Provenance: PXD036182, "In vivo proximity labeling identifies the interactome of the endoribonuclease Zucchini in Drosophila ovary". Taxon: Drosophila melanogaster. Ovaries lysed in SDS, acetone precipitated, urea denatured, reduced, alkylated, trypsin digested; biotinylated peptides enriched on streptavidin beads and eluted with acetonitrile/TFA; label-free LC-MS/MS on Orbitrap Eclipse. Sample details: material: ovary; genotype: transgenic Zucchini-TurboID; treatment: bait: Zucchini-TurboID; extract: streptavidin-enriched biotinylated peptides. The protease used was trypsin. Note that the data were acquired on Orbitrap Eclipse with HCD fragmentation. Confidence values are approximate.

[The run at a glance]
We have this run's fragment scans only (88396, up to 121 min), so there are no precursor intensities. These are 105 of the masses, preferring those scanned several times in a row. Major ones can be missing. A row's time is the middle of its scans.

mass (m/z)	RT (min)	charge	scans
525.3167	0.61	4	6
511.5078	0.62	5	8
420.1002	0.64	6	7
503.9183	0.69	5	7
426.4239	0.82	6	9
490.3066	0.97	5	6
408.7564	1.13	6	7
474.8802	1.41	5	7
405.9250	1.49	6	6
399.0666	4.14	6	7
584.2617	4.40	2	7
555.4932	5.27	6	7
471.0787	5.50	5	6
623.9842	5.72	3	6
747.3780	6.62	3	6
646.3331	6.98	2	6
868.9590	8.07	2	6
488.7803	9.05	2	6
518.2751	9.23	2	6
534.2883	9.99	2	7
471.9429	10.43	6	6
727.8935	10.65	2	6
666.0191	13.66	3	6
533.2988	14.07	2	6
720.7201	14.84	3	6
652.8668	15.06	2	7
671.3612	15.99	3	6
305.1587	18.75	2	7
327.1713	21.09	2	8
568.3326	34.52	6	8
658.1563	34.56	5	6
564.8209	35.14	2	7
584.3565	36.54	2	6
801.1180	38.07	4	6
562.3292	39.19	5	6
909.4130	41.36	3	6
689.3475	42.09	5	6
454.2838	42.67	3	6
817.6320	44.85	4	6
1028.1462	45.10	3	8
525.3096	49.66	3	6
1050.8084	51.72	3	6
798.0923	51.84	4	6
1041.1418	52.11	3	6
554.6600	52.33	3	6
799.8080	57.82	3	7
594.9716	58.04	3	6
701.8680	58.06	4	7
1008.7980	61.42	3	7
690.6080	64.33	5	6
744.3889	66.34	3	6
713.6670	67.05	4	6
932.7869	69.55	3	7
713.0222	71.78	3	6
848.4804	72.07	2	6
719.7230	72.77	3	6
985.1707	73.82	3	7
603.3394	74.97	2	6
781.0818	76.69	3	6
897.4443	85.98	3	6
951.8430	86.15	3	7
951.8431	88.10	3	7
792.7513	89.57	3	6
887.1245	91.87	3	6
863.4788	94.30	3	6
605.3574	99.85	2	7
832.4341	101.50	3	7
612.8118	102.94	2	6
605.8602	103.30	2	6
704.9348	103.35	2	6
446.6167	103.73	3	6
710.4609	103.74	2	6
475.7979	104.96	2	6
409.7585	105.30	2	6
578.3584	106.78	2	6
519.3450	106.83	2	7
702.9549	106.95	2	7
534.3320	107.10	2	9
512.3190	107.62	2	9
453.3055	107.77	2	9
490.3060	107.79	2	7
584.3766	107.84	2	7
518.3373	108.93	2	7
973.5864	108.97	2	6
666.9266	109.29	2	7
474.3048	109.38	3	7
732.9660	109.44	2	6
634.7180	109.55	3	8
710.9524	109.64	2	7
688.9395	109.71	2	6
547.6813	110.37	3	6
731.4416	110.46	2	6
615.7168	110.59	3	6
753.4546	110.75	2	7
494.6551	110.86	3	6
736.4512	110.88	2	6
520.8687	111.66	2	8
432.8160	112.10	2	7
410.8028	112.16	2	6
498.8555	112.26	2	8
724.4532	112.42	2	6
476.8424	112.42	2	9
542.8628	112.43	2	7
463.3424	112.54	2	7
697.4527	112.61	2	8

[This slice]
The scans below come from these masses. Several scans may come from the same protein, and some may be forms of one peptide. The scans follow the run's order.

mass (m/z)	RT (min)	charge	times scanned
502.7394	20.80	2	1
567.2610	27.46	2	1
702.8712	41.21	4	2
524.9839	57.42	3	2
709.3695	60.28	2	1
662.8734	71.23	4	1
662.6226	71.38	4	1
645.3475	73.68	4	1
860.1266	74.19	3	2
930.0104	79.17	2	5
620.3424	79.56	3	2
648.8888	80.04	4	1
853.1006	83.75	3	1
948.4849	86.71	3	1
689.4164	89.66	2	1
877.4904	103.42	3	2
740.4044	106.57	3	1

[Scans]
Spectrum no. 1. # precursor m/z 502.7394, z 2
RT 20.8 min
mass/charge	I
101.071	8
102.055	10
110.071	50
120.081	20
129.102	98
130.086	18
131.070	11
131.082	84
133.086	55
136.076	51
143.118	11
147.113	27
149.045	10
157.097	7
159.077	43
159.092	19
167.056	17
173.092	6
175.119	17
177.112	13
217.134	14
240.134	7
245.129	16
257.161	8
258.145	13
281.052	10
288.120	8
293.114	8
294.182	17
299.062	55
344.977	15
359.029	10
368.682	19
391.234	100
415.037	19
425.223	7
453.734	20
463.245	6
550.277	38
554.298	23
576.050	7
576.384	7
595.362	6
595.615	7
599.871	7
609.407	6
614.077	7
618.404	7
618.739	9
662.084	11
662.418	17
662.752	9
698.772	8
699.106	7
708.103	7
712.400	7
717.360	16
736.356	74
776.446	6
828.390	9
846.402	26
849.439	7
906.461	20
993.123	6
Labelled peaks:
m/z 391.234: y3
m/z 129.102: y1-H2O
m/z 131.082: a2
m/z 136.076: imm(Y)
m/z 159.077: b2
m/z 147.113: y1
m/z 846.402: y6
m/z 554.298: y4
m/z 120.081: imm(F)
m/z 130.086: y1-NH3
m/z 294.182: y2
m/z 717.360: y5
m/z 102.055: imm(E)
m/z 828.390: y6-H2O
m/z 288.120: b3
Possible sequences:
- SAEYYPFK, probability 99%

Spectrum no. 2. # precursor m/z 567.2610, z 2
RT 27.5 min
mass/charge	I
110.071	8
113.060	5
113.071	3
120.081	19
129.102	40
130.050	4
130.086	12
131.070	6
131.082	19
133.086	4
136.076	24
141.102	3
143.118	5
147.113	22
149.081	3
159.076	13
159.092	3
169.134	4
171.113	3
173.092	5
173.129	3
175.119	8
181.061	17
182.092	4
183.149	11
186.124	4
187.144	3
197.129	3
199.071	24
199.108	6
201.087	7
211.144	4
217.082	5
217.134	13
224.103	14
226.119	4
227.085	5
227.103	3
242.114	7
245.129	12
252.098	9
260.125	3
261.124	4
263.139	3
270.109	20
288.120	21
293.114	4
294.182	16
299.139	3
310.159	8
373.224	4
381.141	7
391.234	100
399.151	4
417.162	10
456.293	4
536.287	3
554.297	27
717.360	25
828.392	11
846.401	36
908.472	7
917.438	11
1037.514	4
Relative to scan 1, this peptide measures about 129.04 Da heavier. Shared peaks include that scan's y1, y2, y3, y4, y5 and y6. Shifted by that mass: scan 1's b2 to 288.120 (b3 here), b3 to 417.162 (b4 here).
Labelled peaks:
m/z 391.234: y3
m/z 129.102: y1-H2O
m/z 846.401: y6
m/z 554.297: y4
m/z 717.360: y5
m/z 199.071: b2-H2O
m/z 136.076: imm(Y)
m/z 147.113: y1
m/z 288.120: b3
m/z 270.109: b3-H2O
m/z 120.081: imm(F)
m/z 131.082: SA-CO internal
m/z 294.182: y2
m/z 159.076: SA internal
m/z 217.134: PF-CO internal
m/z 245.129: PF internal
m/z 130.086: y1-NH3
m/z 917.438: y7
m/z 828.392: y6-H2O
m/z 417.162: b4
m/z 201.087: AE internal
m/z 173.092: AE-CO internal
m/z 217.082: b2
m/z 130.050: b1
m/z 373.224: y3-H2O
m/z 399.151: b4-H2O
m/z 293.114: EY internal
m/z 261.124: YP internal
m/z 536.287: y4-H2O
m/z 260.125: a3
Possible sequences:
- (ac)-SSAEYYPFK, probability 99%

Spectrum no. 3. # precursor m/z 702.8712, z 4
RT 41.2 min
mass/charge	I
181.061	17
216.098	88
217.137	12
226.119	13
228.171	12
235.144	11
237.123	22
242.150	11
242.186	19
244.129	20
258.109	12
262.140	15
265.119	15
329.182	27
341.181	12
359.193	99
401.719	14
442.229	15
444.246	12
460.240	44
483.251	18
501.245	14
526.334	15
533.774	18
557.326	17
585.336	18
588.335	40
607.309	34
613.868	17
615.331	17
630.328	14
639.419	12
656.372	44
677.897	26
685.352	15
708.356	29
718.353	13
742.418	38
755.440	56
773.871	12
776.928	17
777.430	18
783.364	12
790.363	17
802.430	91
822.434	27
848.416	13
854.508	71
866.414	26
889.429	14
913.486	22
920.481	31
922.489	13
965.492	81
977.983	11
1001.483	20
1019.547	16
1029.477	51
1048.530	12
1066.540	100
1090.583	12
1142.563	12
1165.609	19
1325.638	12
Labelled peaks:
m/z 1066.540: y9
m/z 359.193: y3
m/z 802.430: y7
m/z 216.098: b2
m/z 965.492: y8
m/z 854.508: b8
m/z 755.440: b7
m/z 460.240: y4
m/z 656.372: b6
m/z 588.335: y5
m/z 742.418: b13²⁺
m/z 822.434: b14²⁺
m/z 329.182: b3
m/z 677.897: b12²⁺
m/z 913.486: b16-H2O²⁺
m/z 237.123: TY-CO internal
m/z 244.129: y2-H2O
m/z 242.186: LK internal
m/z 1165.609: y10
m/z 585.336: b5
m/z 533.774: y9²⁺
m/z 483.251: y8²⁺
m/z 557.326: b10²⁺
m/z 613.868: b11²⁺
m/z 615.331: b16³⁺
m/z 442.229: y4-H2O
m/z 265.119: TY internal
m/z 262.140: y2
m/z 685.352: y17³⁺
m/z 401.719: y7²⁺
m/z 922.489: b16²⁺
m/z 848.416: y14²⁺
m/z 783.364: y13-NH3²⁺
m/z 1048.530: y9-H2O
m/z 341.181: y3-H2O
m/z 1325.638: y11
m/z 258.109: QE internal
m/z 444.246: VDKT internal
m/z 228.171: VK internal
m/z 977.983: y16²⁺
m/z 242.150: QL internal
Possible sequences:
- SQLKQAVVKMIQEC(cam)VTYVDKTPDK, probability 99%

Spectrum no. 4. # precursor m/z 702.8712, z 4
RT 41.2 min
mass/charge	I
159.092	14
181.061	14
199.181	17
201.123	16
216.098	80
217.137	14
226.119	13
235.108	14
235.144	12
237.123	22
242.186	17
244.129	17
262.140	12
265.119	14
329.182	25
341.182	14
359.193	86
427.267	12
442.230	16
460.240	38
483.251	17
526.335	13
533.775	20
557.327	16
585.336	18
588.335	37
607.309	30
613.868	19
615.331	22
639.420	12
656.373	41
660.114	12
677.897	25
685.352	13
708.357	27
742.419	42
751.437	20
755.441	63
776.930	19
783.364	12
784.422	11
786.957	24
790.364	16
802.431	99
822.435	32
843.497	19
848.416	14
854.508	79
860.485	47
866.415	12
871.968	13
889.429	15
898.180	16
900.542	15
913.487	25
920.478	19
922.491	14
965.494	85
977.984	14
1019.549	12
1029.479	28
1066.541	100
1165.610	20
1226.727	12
The same precursor as scan 3 and at about the same time. Shared peaks include that scan's y8, y8²⁺, y9, y9²⁺, y10, y14²⁺, y16²⁺ and y17³⁺.
Labelled peaks:
m/z 1066.541: y9
m/z 802.431: y7
m/z 359.193: y3
m/z 965.494: y8
m/z 216.098: b2
m/z 854.508: b8
m/z 755.441: b7
m/z 742.419: b13²⁺
m/z 656.373: b6
m/z 460.240: y4
m/z 588.335: y5
m/z 822.435: b14²⁺
m/z 913.487: b16-H2O²⁺
m/z 677.897: b12²⁺
m/z 329.182: b3
m/z 237.123: TY-CO internal
m/z 615.331: b16³⁺
m/z 533.775: y9²⁺
m/z 1165.610: y10
m/z 613.868: b11²⁺
m/z 585.336: b5
m/z 244.129: y2-H2O
m/z 242.186: LK internal
m/z 483.251: y8²⁺
m/z 557.327: b10²⁺
m/z 201.123: VT internal
m/z 442.230: y4-H2O
m/z 341.182: y3-H2O
m/z 977.984: y16²⁺
m/z 265.119: TY internal
m/z 922.491: b16²⁺
m/z 848.416: y14²⁺
m/z 871.968: b15²⁺
m/z 685.352: y17³⁺
m/z 262.140: y2
m/z 427.267: KQAV internal
m/z 783.364: y13-NH3²⁺
m/z 1226.727: b11
m/z 784.422: y7-H2O
Possible sequences:
- SQLKQAVVKMIQEC(cam)VTYVDKTPDK, probability 99%

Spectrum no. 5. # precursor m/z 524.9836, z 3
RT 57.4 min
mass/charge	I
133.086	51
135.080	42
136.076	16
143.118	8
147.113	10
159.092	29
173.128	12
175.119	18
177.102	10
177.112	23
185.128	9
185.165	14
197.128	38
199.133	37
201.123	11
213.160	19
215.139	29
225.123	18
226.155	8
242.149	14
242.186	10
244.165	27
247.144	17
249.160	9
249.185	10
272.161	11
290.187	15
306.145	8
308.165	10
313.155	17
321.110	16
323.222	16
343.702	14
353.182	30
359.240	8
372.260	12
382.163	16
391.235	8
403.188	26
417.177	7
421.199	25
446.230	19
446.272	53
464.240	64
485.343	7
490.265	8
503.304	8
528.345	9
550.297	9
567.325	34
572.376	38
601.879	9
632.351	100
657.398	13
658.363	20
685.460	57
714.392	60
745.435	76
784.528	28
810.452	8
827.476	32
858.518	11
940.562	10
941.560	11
Labelled peaks:
m/z 685.460: y6
m/z 572.376: y5
m/z 353.182: b3-H2O
m/z 215.139: a2
m/z 784.528: y7
m/z 244.165: y2
m/z 225.123: b2-H2O
m/z 657.398: y12-NH3²⁺
m/z 372.260: y3
m/z 272.161: SAL internal
m/z 147.113: y1
m/z 528.345: y10²⁺
m/z 601.879: y11²⁺
m/z 226.155: y2-H2O
m/z 306.145: FSA internal
m/z 485.343: y4
Possible sequences:
- ELQFSALVLSIKPK, probability 99%

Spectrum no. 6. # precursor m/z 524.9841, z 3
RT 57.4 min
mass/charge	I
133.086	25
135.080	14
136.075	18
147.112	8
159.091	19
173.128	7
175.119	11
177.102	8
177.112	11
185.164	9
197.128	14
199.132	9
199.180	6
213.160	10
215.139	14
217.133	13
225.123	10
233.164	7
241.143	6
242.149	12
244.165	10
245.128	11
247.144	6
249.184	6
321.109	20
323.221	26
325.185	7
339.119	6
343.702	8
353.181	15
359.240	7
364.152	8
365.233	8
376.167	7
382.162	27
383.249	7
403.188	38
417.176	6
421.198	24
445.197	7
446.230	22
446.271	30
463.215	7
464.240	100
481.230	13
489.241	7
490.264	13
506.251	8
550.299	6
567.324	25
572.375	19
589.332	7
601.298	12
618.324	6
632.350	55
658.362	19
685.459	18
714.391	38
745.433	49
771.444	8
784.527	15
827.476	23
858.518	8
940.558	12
The same precursor as scan 5 and at about the same time. Shared peaks include that scan's y1, y2, y5, y6 and y7.
Labelled peaks:
m/z 572.375: y5
m/z 685.459: y6
m/z 784.527: y7
m/z 353.181: b3-H2O
m/z 215.139: a2
m/z 244.165: y2
m/z 225.123: b2-H2O
m/z 147.112: y1
Possible sequences:
- ELQFSALVLSIKPK, probability 90%

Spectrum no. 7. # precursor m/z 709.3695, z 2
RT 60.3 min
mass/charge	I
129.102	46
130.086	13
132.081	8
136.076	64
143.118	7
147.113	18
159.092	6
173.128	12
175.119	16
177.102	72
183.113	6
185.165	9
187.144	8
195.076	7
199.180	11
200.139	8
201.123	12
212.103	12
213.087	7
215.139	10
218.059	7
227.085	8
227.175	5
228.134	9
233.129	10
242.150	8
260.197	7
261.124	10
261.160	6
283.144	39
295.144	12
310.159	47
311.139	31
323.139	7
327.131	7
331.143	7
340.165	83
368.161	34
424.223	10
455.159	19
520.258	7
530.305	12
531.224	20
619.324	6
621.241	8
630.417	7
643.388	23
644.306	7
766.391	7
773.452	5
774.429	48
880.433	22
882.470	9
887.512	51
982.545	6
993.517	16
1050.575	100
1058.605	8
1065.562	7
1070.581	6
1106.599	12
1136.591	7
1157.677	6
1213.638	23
Labelled peaks:
m/z 1050.575: y8
m/z 340.165: a2
m/z 177.102: a1
m/z 136.076: imm(Y)
m/z 887.512: y7
m/z 774.429: y6
m/z 368.161: b2
m/z 1213.638: y9
m/z 643.388: y5
m/z 531.224: b3
m/z 175.119: y1
m/z 530.305: y4
m/z 228.134: LN internal
m/z 242.150: IQ internal
m/z 200.139: LN-CO internal
m/z 644.306: b4
Possible sequences:
- (cam)-FYYLMIQLNR, probability 85%

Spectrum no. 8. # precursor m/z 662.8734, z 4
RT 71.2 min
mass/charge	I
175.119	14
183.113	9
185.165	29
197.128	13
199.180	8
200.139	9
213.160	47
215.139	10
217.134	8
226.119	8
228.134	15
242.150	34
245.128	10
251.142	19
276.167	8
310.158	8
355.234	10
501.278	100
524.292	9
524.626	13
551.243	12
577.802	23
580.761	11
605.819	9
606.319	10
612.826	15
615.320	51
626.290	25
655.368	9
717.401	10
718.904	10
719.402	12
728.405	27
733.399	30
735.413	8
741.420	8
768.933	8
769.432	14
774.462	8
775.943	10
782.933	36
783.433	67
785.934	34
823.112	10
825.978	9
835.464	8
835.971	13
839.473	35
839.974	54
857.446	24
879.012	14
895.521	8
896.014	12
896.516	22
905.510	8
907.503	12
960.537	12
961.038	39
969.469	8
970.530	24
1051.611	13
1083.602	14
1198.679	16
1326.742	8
Labelled peaks:
m/z 501.278: y4
m/z 783.433: b14²⁺ 13C
m/z 839.974: b15²⁺ 13C
m/z 615.320: y5
m/z 961.038: b17²⁺ 13C
m/z 782.933: b14²⁺
m/z 839.473: b15²⁺
m/z 242.150: b3
m/z 733.399: b13²⁺
m/z 728.405: y6
m/z 857.446: y7
m/z 970.530: y8
m/z 896.516: b16²⁺ 13C
m/z 251.142: y4²⁺
m/z 175.119: y1
m/z 960.537: b17²⁺
m/z 896.014: b16²⁺
m/z 355.234: b4
m/z 717.401: y12²⁺
m/z 276.167: y2
Possible sequences:
- AGLLQVFVRTEHNVLIEINPQTR as its M+1 isotope, probability 99%

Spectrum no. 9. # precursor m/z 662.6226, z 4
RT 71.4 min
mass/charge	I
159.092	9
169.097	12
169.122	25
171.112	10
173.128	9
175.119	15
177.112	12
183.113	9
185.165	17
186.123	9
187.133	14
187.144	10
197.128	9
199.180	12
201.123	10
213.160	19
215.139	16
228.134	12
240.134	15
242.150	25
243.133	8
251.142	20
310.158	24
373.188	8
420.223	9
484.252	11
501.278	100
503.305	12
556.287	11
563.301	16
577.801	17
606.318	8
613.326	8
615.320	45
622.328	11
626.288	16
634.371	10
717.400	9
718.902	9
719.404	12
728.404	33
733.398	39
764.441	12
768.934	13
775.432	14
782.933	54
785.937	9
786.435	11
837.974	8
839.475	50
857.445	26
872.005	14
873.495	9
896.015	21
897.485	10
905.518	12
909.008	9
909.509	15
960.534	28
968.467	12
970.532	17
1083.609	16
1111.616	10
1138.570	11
Labelled peaks:
m/z 501.278: y4
m/z 782.933: b14²⁺
m/z 839.475: b15²⁺
m/z 615.320: y5
m/z 733.398: b13²⁺
m/z 728.404: y6
m/z 960.534: b17²⁺
m/z 857.445: y7
m/z 242.150: b3
m/z 896.015: b16²⁺
m/z 251.142: y4²⁺
m/z 213.160: VL internal
m/z 185.165: VL-CO internal
m/z 970.532: y8
m/z 1083.609: y9
m/z 215.139: IE-CO internal
m/z 175.119: y1
m/z 228.134: QV internal
m/z 484.252: y4-NH3
m/z 171.112: GL internal
m/z 420.223: y7-H2O²⁺
m/z 717.400: y12²⁺
m/z 243.133: IE internal
Possible sequences:
- AGLLQVFVRTEHNVLIEINPQTR, probability 90%

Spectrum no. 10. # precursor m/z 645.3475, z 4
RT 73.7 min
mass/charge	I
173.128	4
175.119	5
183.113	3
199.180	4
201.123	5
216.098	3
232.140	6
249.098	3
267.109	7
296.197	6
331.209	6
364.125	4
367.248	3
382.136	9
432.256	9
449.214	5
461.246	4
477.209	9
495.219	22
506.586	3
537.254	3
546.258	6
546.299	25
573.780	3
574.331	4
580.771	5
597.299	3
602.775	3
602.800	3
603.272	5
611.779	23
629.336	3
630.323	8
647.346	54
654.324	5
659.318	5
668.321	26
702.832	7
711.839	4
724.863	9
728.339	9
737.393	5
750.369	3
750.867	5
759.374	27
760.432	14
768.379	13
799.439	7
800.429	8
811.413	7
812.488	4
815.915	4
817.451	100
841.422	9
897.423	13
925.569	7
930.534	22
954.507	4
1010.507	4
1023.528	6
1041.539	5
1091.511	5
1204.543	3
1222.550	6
Labelled peaks:
m/z 817.451: y8
m/z 647.346: y6
m/z 759.374: b14-H2O²⁺
m/z 668.321: b12²⁺
m/z 546.299: y5
m/z 611.779: b11²⁺
m/z 495.219: b4
m/z 930.534: y9
m/z 760.432: y7
m/z 768.379: b14²⁺
m/z 724.863: b13²⁺
m/z 477.209: b4-H2O
m/z 432.256: y4
m/z 382.136: b3
m/z 800.429: y8-NH3
m/z 630.323: y6-NH3
m/z 267.109: b2
m/z 799.439: y8-H2O
m/z 546.258: b10²⁺
m/z 1222.550: b11
m/z 331.209: y3
m/z 232.140: y2
m/z 1091.511: b10
m/z 659.318: b12-H2O²⁺
m/z 201.123: LS internal
m/z 175.119: y1
m/z 603.272: b11-NH3²⁺
m/z 173.128: LS-CO internal
m/z 364.125: b3-H2O
m/z 815.915: b15-H2O²⁺
m/z 537.254: b10-H2O²⁺
m/z 602.775: b11-H2O²⁺
m/z 597.299: PKNDAA internal
m/z 249.098: b2-H2O
m/z 629.336: y6-H2O
m/z 183.113: LS-H2O internal
m/z 216.098: TN internal
m/z 1204.543: b11-H2O
Possible sequences:
- EHDIPKNDAAMLLSIIGITNTVGR, probability 99%
Likely also present: KITLAVDALIC(cam)YLQASR [z=3] - y4 461.246, y5 574.331, y6 737.393, b8 812.488, y7 897.423, b9 925.569, y8 1010.507

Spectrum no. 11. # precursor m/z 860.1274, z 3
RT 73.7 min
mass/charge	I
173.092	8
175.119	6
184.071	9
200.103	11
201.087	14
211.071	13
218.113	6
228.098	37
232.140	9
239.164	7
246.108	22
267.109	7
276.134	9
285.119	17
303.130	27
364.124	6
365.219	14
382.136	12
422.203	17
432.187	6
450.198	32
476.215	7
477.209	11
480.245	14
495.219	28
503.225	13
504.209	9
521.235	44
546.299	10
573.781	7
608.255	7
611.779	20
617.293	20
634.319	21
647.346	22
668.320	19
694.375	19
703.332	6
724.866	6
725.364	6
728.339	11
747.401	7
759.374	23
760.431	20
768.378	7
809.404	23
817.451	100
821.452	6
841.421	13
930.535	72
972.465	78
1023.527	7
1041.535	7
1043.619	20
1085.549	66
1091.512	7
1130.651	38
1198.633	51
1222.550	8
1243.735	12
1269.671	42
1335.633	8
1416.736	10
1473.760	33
The same neutral mass as scan 10, at another charge and at about the same time. Shared peaks include scan 10's b14²⁺, y1, y2, y5, y6, y7, y8 and y9.
Labelled peaks:
m/z 817.451: y8
m/z 930.535: y9
m/z 1130.651: y11
m/z 495.219: b4
m/z 759.374: b14-H2O²⁺
m/z 647.346: y6
m/z 1043.619: y10
m/z 611.779: b11²⁺
m/z 760.431: y7
m/z 668.320: b12²⁺
m/z 1243.735: y12
m/z 382.136: b3
m/z 477.209: b4-H2O
m/z 546.299: y5
m/z 232.140: y2
m/z 1222.550: b11
m/z 1335.633: b12
m/z 768.378: b14²⁺
m/z 1091.512: b10
m/z 267.109: b2
m/z 175.119: y1
m/z 725.364: b13²⁺ 13C
m/z 724.866: b13²⁺
m/z 364.124: b3-H2O
Possible sequences:
- EHDIPKNDAAMLLSIIGITNTVGR, probability 99%

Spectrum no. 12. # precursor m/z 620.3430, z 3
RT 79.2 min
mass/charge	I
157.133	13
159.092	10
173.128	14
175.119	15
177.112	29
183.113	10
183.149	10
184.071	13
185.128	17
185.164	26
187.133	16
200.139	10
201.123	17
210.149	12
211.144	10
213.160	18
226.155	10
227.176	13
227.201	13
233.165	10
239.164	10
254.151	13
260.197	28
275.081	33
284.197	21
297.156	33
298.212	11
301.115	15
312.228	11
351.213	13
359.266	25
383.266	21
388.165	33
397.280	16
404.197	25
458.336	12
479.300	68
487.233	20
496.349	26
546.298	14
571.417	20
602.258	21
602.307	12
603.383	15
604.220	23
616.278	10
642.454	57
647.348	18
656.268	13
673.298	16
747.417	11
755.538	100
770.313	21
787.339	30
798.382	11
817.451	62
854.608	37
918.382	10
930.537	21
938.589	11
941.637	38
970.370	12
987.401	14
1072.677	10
Relative to scan 11, this peptide measures about 719.35 Da lighter. Shared peaks include that scan's y1, y5, y6, y8 and y9. Shifted by that mass: that scan's b12 to 616.278 (b6 here).
Labelled peaks:
m/z 817.451: y8
m/z 930.537: y9
m/z 647.348: y6
m/z 175.119: y1
m/z 301.115: b3
m/z 546.298: y5
m/z 798.382: b8-H2O
m/z 616.278: b6
Possible sequences:
- NDAAMLLSIIGITNTVGR, probability 90%

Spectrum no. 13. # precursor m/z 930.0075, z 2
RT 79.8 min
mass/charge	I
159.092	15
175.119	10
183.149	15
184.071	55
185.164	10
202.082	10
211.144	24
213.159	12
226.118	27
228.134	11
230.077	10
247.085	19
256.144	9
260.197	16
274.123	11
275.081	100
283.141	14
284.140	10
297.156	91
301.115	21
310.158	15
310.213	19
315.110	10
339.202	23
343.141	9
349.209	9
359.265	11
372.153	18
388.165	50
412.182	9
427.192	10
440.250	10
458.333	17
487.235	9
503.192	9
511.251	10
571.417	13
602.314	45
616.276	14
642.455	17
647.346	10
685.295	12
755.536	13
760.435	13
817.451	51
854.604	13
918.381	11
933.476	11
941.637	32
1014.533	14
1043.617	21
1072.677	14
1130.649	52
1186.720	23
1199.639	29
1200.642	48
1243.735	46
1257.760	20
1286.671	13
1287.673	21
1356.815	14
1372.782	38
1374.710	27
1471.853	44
Same neutral mass as scan 12, in a different charge state. Recurring here: scan 12's b3, b6, y1, y6 and y8.
Labelled peaks:
m/z 1130.649: y11
m/z 817.451: y8
m/z 1243.735: y12
m/z 1043.617: y10
m/z 301.115: b3
m/z 372.153: b4
m/z 1356.815: y13
m/z 616.276: b6
m/z 760.435: y7
m/z 274.123: AAM internal
m/z 230.077: b2
m/z 202.082: a2
m/z 647.346: y6
m/z 175.119: y1
m/z 503.192: b5
Possible sequences:
- NDAAMLLSIIGITNTVGR, probability 99%

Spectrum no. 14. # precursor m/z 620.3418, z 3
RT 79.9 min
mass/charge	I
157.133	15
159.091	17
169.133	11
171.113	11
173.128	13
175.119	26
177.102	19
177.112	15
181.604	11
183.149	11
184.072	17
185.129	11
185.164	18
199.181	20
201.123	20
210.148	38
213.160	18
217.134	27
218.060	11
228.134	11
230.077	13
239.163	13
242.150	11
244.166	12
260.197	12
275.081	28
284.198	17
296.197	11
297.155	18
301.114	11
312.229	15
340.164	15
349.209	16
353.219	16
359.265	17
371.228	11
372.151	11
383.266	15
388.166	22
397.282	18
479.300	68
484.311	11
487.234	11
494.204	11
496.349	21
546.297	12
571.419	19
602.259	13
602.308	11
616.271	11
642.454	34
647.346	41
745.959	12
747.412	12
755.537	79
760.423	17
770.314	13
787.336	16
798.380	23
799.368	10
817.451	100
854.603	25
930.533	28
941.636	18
Same neutral mass as scan 13, in a different charge state and at about the same time. Shared peaks include scan 13's b2, b3, b4, b6, y1, y6, y7 and y8.
Labelled peaks:
m/z 817.451: y8
m/z 647.346: y6
m/z 930.533: y9
m/z 175.119: y1
m/z 798.380: b8-H2O
m/z 397.282: IIGI internal
m/z 760.423: y7
m/z 284.198: IIG internal
m/z 230.077: b2
m/z 546.297: y5
m/z 371.228: SIIG internal
m/z 372.151: b4
m/z 301.114: b3
m/z 616.271: b6
m/z 799.368: b8-NH3
Possible sequences:
- NDAAMLLSIIGITNTVGR, probability 99%

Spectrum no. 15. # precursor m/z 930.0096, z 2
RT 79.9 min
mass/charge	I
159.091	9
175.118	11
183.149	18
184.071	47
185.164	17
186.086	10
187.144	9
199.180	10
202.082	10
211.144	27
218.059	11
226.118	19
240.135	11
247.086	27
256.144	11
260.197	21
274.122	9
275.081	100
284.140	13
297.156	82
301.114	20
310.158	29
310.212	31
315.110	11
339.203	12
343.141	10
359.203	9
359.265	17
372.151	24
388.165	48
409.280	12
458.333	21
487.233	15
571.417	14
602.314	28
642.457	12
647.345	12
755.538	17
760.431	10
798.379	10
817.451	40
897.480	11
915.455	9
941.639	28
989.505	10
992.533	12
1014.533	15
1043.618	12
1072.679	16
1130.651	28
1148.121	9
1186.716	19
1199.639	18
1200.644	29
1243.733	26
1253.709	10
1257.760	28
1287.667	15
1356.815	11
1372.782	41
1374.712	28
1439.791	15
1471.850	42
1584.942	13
The same neutral mass as scan 14, at another charge and at about the same time. Recurring here: that scan's b3, b4, y1, y6, y7 and y8.
Labelled peaks:
m/z 817.451: y8
m/z 1130.651: y11
m/z 1243.733: y12
m/z 372.151: b4
m/z 301.114: b3
m/z 647.345: y6
m/z 1043.618: y10
m/z 175.118: y1
m/z 1356.815: y13
m/z 798.379: b8-H2O
m/z 202.082: a2
m/z 760.431: y7
Possible sequences:
- NDAAMLLSIIGITNTVGR, probability 98%

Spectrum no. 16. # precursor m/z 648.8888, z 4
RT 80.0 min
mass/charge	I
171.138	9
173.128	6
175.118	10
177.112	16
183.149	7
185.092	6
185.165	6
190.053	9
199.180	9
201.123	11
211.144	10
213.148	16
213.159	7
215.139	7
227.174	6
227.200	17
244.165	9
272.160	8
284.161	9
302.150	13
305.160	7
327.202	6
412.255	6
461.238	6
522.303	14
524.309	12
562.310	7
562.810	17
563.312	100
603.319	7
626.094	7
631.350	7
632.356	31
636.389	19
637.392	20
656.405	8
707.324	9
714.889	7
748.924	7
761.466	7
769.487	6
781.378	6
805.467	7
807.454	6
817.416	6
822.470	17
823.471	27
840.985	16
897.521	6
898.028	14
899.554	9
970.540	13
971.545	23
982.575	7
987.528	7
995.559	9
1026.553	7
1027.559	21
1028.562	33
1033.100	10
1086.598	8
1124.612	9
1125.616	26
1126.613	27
Labelled peaks:
m/z 840.985: y16²⁺
m/z 1033.100: y20²⁺
m/z 284.161: b3-H2O
m/z 244.165: y2
m/z 805.467: y15²⁺
m/z 982.575: y9
m/z 748.924: y14²⁺
m/z 412.255: y4
m/z 185.092: b2-H2O
m/z 897.521: y17²⁺
Possible sequences:
- TTVLLTGLLAIEGSLKRTALEPAPK, probability 90%

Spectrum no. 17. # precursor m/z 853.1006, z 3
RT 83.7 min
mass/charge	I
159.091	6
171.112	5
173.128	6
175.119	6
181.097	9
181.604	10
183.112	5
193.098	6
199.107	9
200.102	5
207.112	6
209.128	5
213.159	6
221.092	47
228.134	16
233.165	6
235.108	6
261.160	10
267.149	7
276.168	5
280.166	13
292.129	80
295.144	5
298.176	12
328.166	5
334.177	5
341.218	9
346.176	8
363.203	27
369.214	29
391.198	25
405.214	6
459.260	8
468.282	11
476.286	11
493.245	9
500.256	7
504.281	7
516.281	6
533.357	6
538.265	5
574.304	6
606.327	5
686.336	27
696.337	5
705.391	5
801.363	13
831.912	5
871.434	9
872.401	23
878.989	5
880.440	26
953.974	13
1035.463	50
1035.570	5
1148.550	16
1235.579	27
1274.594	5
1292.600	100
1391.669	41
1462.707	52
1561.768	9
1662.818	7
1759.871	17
Labelled peaks:
m/z 1292.600: y11
m/z 292.129: b3
m/z 1462.707: y13
m/z 1035.463: y8
m/z 221.092: b2
m/z 1391.669: y12
m/z 369.214: PTVA internal
m/z 363.203: a4
m/z 1235.579: y10
m/z 686.336: y5
m/z 880.440: y16²⁺
m/z 391.198: b4
m/z 872.401: y7
m/z 1759.871: y16
m/z 228.134: GAV internal
m/z 1148.550: y9
m/z 280.166: PTV-H2O internal
m/z 953.974: y17²⁺
m/z 801.363: y6
m/z 298.176: PTV internal
m/z 476.286: a5
m/z 468.282: PTVAV internal
m/z 261.160: IF internal
m/z 871.434: y16-H2O²⁺
m/z 341.218: GAVI internal
m/z 181.097: PT-H2O internal
m/z 1561.768: y14
m/z 199.107: PT internal
m/z 493.245: FFPT internal
m/z 346.176: FPT internal
m/z 500.256: y4
m/z 504.281: b5
m/z 267.149: FF-CO internal
m/z 1662.818: y15
m/z 233.165: IF-CO internal
m/z 213.159: VI internal
m/z 235.108: YA internal
m/z 159.091: imm(W)
m/z 175.119: y1
m/z 207.112: YA-CO internal
m/z 193.098: a2
m/z 171.112: AV internal
m/z 831.912: y15²⁺
m/z 696.337: y12²⁺
m/z 295.144: FF internal
m/z 1274.594: y11-H2O
m/z 276.168: y2
m/z 328.166: FPT-H2O internal
Possible sequences:
- YGAVIFFPTVAVGSIYADWSHTR, probability 99%

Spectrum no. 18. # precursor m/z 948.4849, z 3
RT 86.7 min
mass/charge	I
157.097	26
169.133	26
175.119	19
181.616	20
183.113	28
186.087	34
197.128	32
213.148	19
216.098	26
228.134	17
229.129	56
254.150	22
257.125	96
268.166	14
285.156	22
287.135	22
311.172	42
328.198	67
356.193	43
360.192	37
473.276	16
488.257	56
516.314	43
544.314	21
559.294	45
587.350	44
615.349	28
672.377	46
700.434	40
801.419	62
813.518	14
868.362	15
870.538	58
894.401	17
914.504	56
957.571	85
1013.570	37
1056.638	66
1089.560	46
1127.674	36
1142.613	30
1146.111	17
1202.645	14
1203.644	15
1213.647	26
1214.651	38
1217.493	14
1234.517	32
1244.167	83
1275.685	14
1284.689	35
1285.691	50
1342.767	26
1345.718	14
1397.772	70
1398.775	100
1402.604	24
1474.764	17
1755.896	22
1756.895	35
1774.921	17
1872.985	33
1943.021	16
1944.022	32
Labelled peaks:
m/z 257.125: AGQ internal
m/z 957.571: y10
m/z 1056.638: y11
m/z 870.538: y9
m/z 587.350: y6
m/z 516.314: y5
m/z 700.434: y7
m/z 1127.674: y12
m/z 1234.517: b11
m/z 1342.767: y14
m/z 216.098: a3
m/z 1402.604: b13
m/z 287.135: SQA internal
m/z 868.362: b8-H2O
m/z 1217.493: b11-NH3
m/z 813.518: y8
m/z 268.166: PAV internal
Possible sequences:
- EGGFFSNFFSNPAVSQAVSGIIAGQIAK, probability 90%

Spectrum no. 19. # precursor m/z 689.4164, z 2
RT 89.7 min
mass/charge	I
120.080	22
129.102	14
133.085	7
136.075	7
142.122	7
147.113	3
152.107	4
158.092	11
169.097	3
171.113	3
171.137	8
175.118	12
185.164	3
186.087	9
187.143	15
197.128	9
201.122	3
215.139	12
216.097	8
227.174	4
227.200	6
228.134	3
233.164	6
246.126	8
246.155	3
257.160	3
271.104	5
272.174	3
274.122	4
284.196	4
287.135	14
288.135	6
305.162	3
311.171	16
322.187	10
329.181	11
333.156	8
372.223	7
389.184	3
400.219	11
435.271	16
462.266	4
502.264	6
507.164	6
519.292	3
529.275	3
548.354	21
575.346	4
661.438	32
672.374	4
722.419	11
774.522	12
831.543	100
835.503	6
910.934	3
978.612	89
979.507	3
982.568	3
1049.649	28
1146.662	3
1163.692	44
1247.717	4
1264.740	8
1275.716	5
Labelled peaks:
m/z 831.543: y7
m/z 978.612: y8
m/z 1163.692: y10
m/z 661.438: y5
m/z 1049.649: y9
m/z 120.080: imm(F)
m/z 548.354: y4
m/z 435.271: y3
m/z 311.171: b3-H2O
m/z 187.143: a2
m/z 287.135: TNA internal
m/z 215.139: b2
m/z 774.522: y6
m/z 175.118: y1
m/z 400.219: b4
m/z 329.181: b3
m/z 158.092: y1-NH3
m/z 322.187: y2
m/z 186.087: NA internal
m/z 197.128: b2-H2O
m/z 216.097: TN internal
m/z 1264.740: y11
m/z 333.156: NAF internal
m/z 372.223: a4
m/z 284.196: GLL internal
m/z 1247.717: y11-NH3
m/z 227.174: LL internal
m/z 1146.662: y10-NH3
m/z 171.113: GL internal
m/z 305.162: y2-NH3
m/z 529.275: b5-H2O
Possible sequences:
- LTNAFGLLILFR, probability 99%

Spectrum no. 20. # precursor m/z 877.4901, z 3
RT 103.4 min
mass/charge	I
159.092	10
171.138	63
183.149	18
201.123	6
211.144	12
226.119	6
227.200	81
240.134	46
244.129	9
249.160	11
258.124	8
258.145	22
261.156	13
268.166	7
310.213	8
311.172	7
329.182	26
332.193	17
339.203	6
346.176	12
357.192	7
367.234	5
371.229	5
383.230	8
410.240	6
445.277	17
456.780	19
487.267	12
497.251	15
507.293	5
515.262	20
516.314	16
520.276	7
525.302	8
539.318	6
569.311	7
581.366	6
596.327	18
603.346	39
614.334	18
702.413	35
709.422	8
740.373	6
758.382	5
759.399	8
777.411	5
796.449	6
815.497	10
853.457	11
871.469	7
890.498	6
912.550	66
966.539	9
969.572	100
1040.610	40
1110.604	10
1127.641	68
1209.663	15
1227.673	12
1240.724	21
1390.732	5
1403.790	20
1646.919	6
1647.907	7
Labelled peaks:
m/z 969.572: y10
m/z 1127.641: y12
m/z 912.550: y9
m/z 240.134: b3-H2O
m/z 1040.610: y11
m/z 603.346: y6
m/z 702.413: y7
m/z 329.182: b4
m/z 258.145: b3
m/z 1240.724: y13
m/z 515.262: b5
m/z 1403.790: y14
m/z 456.780: y9²⁺
m/z 183.149: PI-CO internal
m/z 614.334: b6
m/z 445.277: y4
m/z 332.193: y3
m/z 516.314: y5
m/z 497.251: b5-H2O
m/z 1209.663: b13-H2O
m/z 261.156: y2
m/z 211.144: PI internal
m/z 487.267: a5
m/z 1227.673: b13
m/z 853.457: b9-H2O
m/z 1110.604: b12-H2O
m/z 159.092: imm(W)
m/z 815.497: y8
m/z 244.129: y2-NH3
m/z 966.539: b10-H2O
m/z 310.213: PIV internal
m/z 258.124: AW internal
m/z 311.172: b4-H2O
m/z 268.166: GPI internal
m/z 357.192: VAW internal
m/z 871.469: b9
m/z 226.119: AGP internal
m/z 740.373: b8-H2O
m/z 201.123: TV internal
m/z 339.203: AGPI internal
m/z 1646.919: y17
m/z 581.366: PIVSAL internal
m/z 371.229: GSLL internal
m/z 758.382: b8
m/z 1390.732: b14
m/z 367.234: GPIV internal
Possible sequences:
- GTVAWVGSLLSGVYLSAGPIVSALANK, probability 99%

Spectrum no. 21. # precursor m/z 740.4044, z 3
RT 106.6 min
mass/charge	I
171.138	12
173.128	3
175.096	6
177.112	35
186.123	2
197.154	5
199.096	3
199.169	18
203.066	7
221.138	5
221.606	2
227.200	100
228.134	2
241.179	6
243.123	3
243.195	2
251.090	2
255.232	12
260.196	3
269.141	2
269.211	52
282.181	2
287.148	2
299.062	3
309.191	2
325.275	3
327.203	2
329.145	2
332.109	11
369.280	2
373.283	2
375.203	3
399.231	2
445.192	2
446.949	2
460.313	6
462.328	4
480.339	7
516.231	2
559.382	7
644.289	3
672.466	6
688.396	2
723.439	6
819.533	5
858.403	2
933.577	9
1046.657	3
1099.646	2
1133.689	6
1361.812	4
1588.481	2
Labelled peaks: no ion series assigned
Possible sequences: unidentified

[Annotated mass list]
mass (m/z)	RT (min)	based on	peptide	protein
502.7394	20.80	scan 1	SAEYYPFK	AnxB9
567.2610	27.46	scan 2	(ac)-SSAEYYPFK	AnxB9
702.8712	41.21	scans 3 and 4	SQLKQAVVKMIQEC(cam)VTYVDKTPDK	Rpn5
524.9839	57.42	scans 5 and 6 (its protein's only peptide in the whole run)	ELQFSALVLSIKPK	temp (rests on one peptide)
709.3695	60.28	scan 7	(cam)-FYYLMIQLNR	Rpn5
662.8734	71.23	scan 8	AGLLQVFVRTEHNVLIEINPQTR as its M+1 isotope	CG3527
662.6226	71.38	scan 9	AGLLQVFVRTEHNVLIEINPQTR	CG3527
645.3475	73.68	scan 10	EHDIPKNDAAMLLSIIGITNTVGR	GH22266p (Q9W0L6)
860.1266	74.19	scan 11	EHDIPKNDAAMLLSIIGITNTVGR	GH22266p (Q9W0L6)
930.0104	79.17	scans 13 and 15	NDAAMLLSIIGITNTVGR	GH22266p (Q9W0L6)
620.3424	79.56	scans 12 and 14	NDAAMLLSIIGITNTVGR	GH22266p (Q9W0L6)
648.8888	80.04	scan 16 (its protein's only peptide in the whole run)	TTVLLTGLLAIEGSLKRTALEPAPK	LD24362p (Q9VUB9) (rests on one peptide)
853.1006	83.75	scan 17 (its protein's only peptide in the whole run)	YGAVIFFPTVAVGSIYADWSHTR	Uncharacterized protein, isoform A (X2JCX4) (rests on one peptide)
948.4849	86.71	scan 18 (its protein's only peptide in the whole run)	EGGFFSNFFSNPAVSQAVSGIIAGQIAK	MIP27349p1 (H0RN65) (rests on one peptide)
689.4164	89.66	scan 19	LTNAFGLLILFR	GH22266p (Q9W0L6)
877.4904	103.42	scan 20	GTVAWVGSLLSGVYLSAGPIVSALANK	GH22266p (Q9W0L6)
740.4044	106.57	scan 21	unknown	-

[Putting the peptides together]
- Scans 1 and 2: 2 peptides of Annexin B9 (AnxB9, P22464). These scans cover residues 2-10 of its 324 residues.
- Scans 3, 4 and 7: 2 peptides of GH11341p (Rpn5, Q9V3Z4). These scans cover residues 95-118 and 226-235 of its 502 residues.
- Scans 10, 11, 12, 13, 14, 15, 19 and 20: 4 peptides of GH22266p (Dmel\CG13907, Q9W0L6). These scans cover residues 114-140, 599-622 and 694-705 of its 816 residues.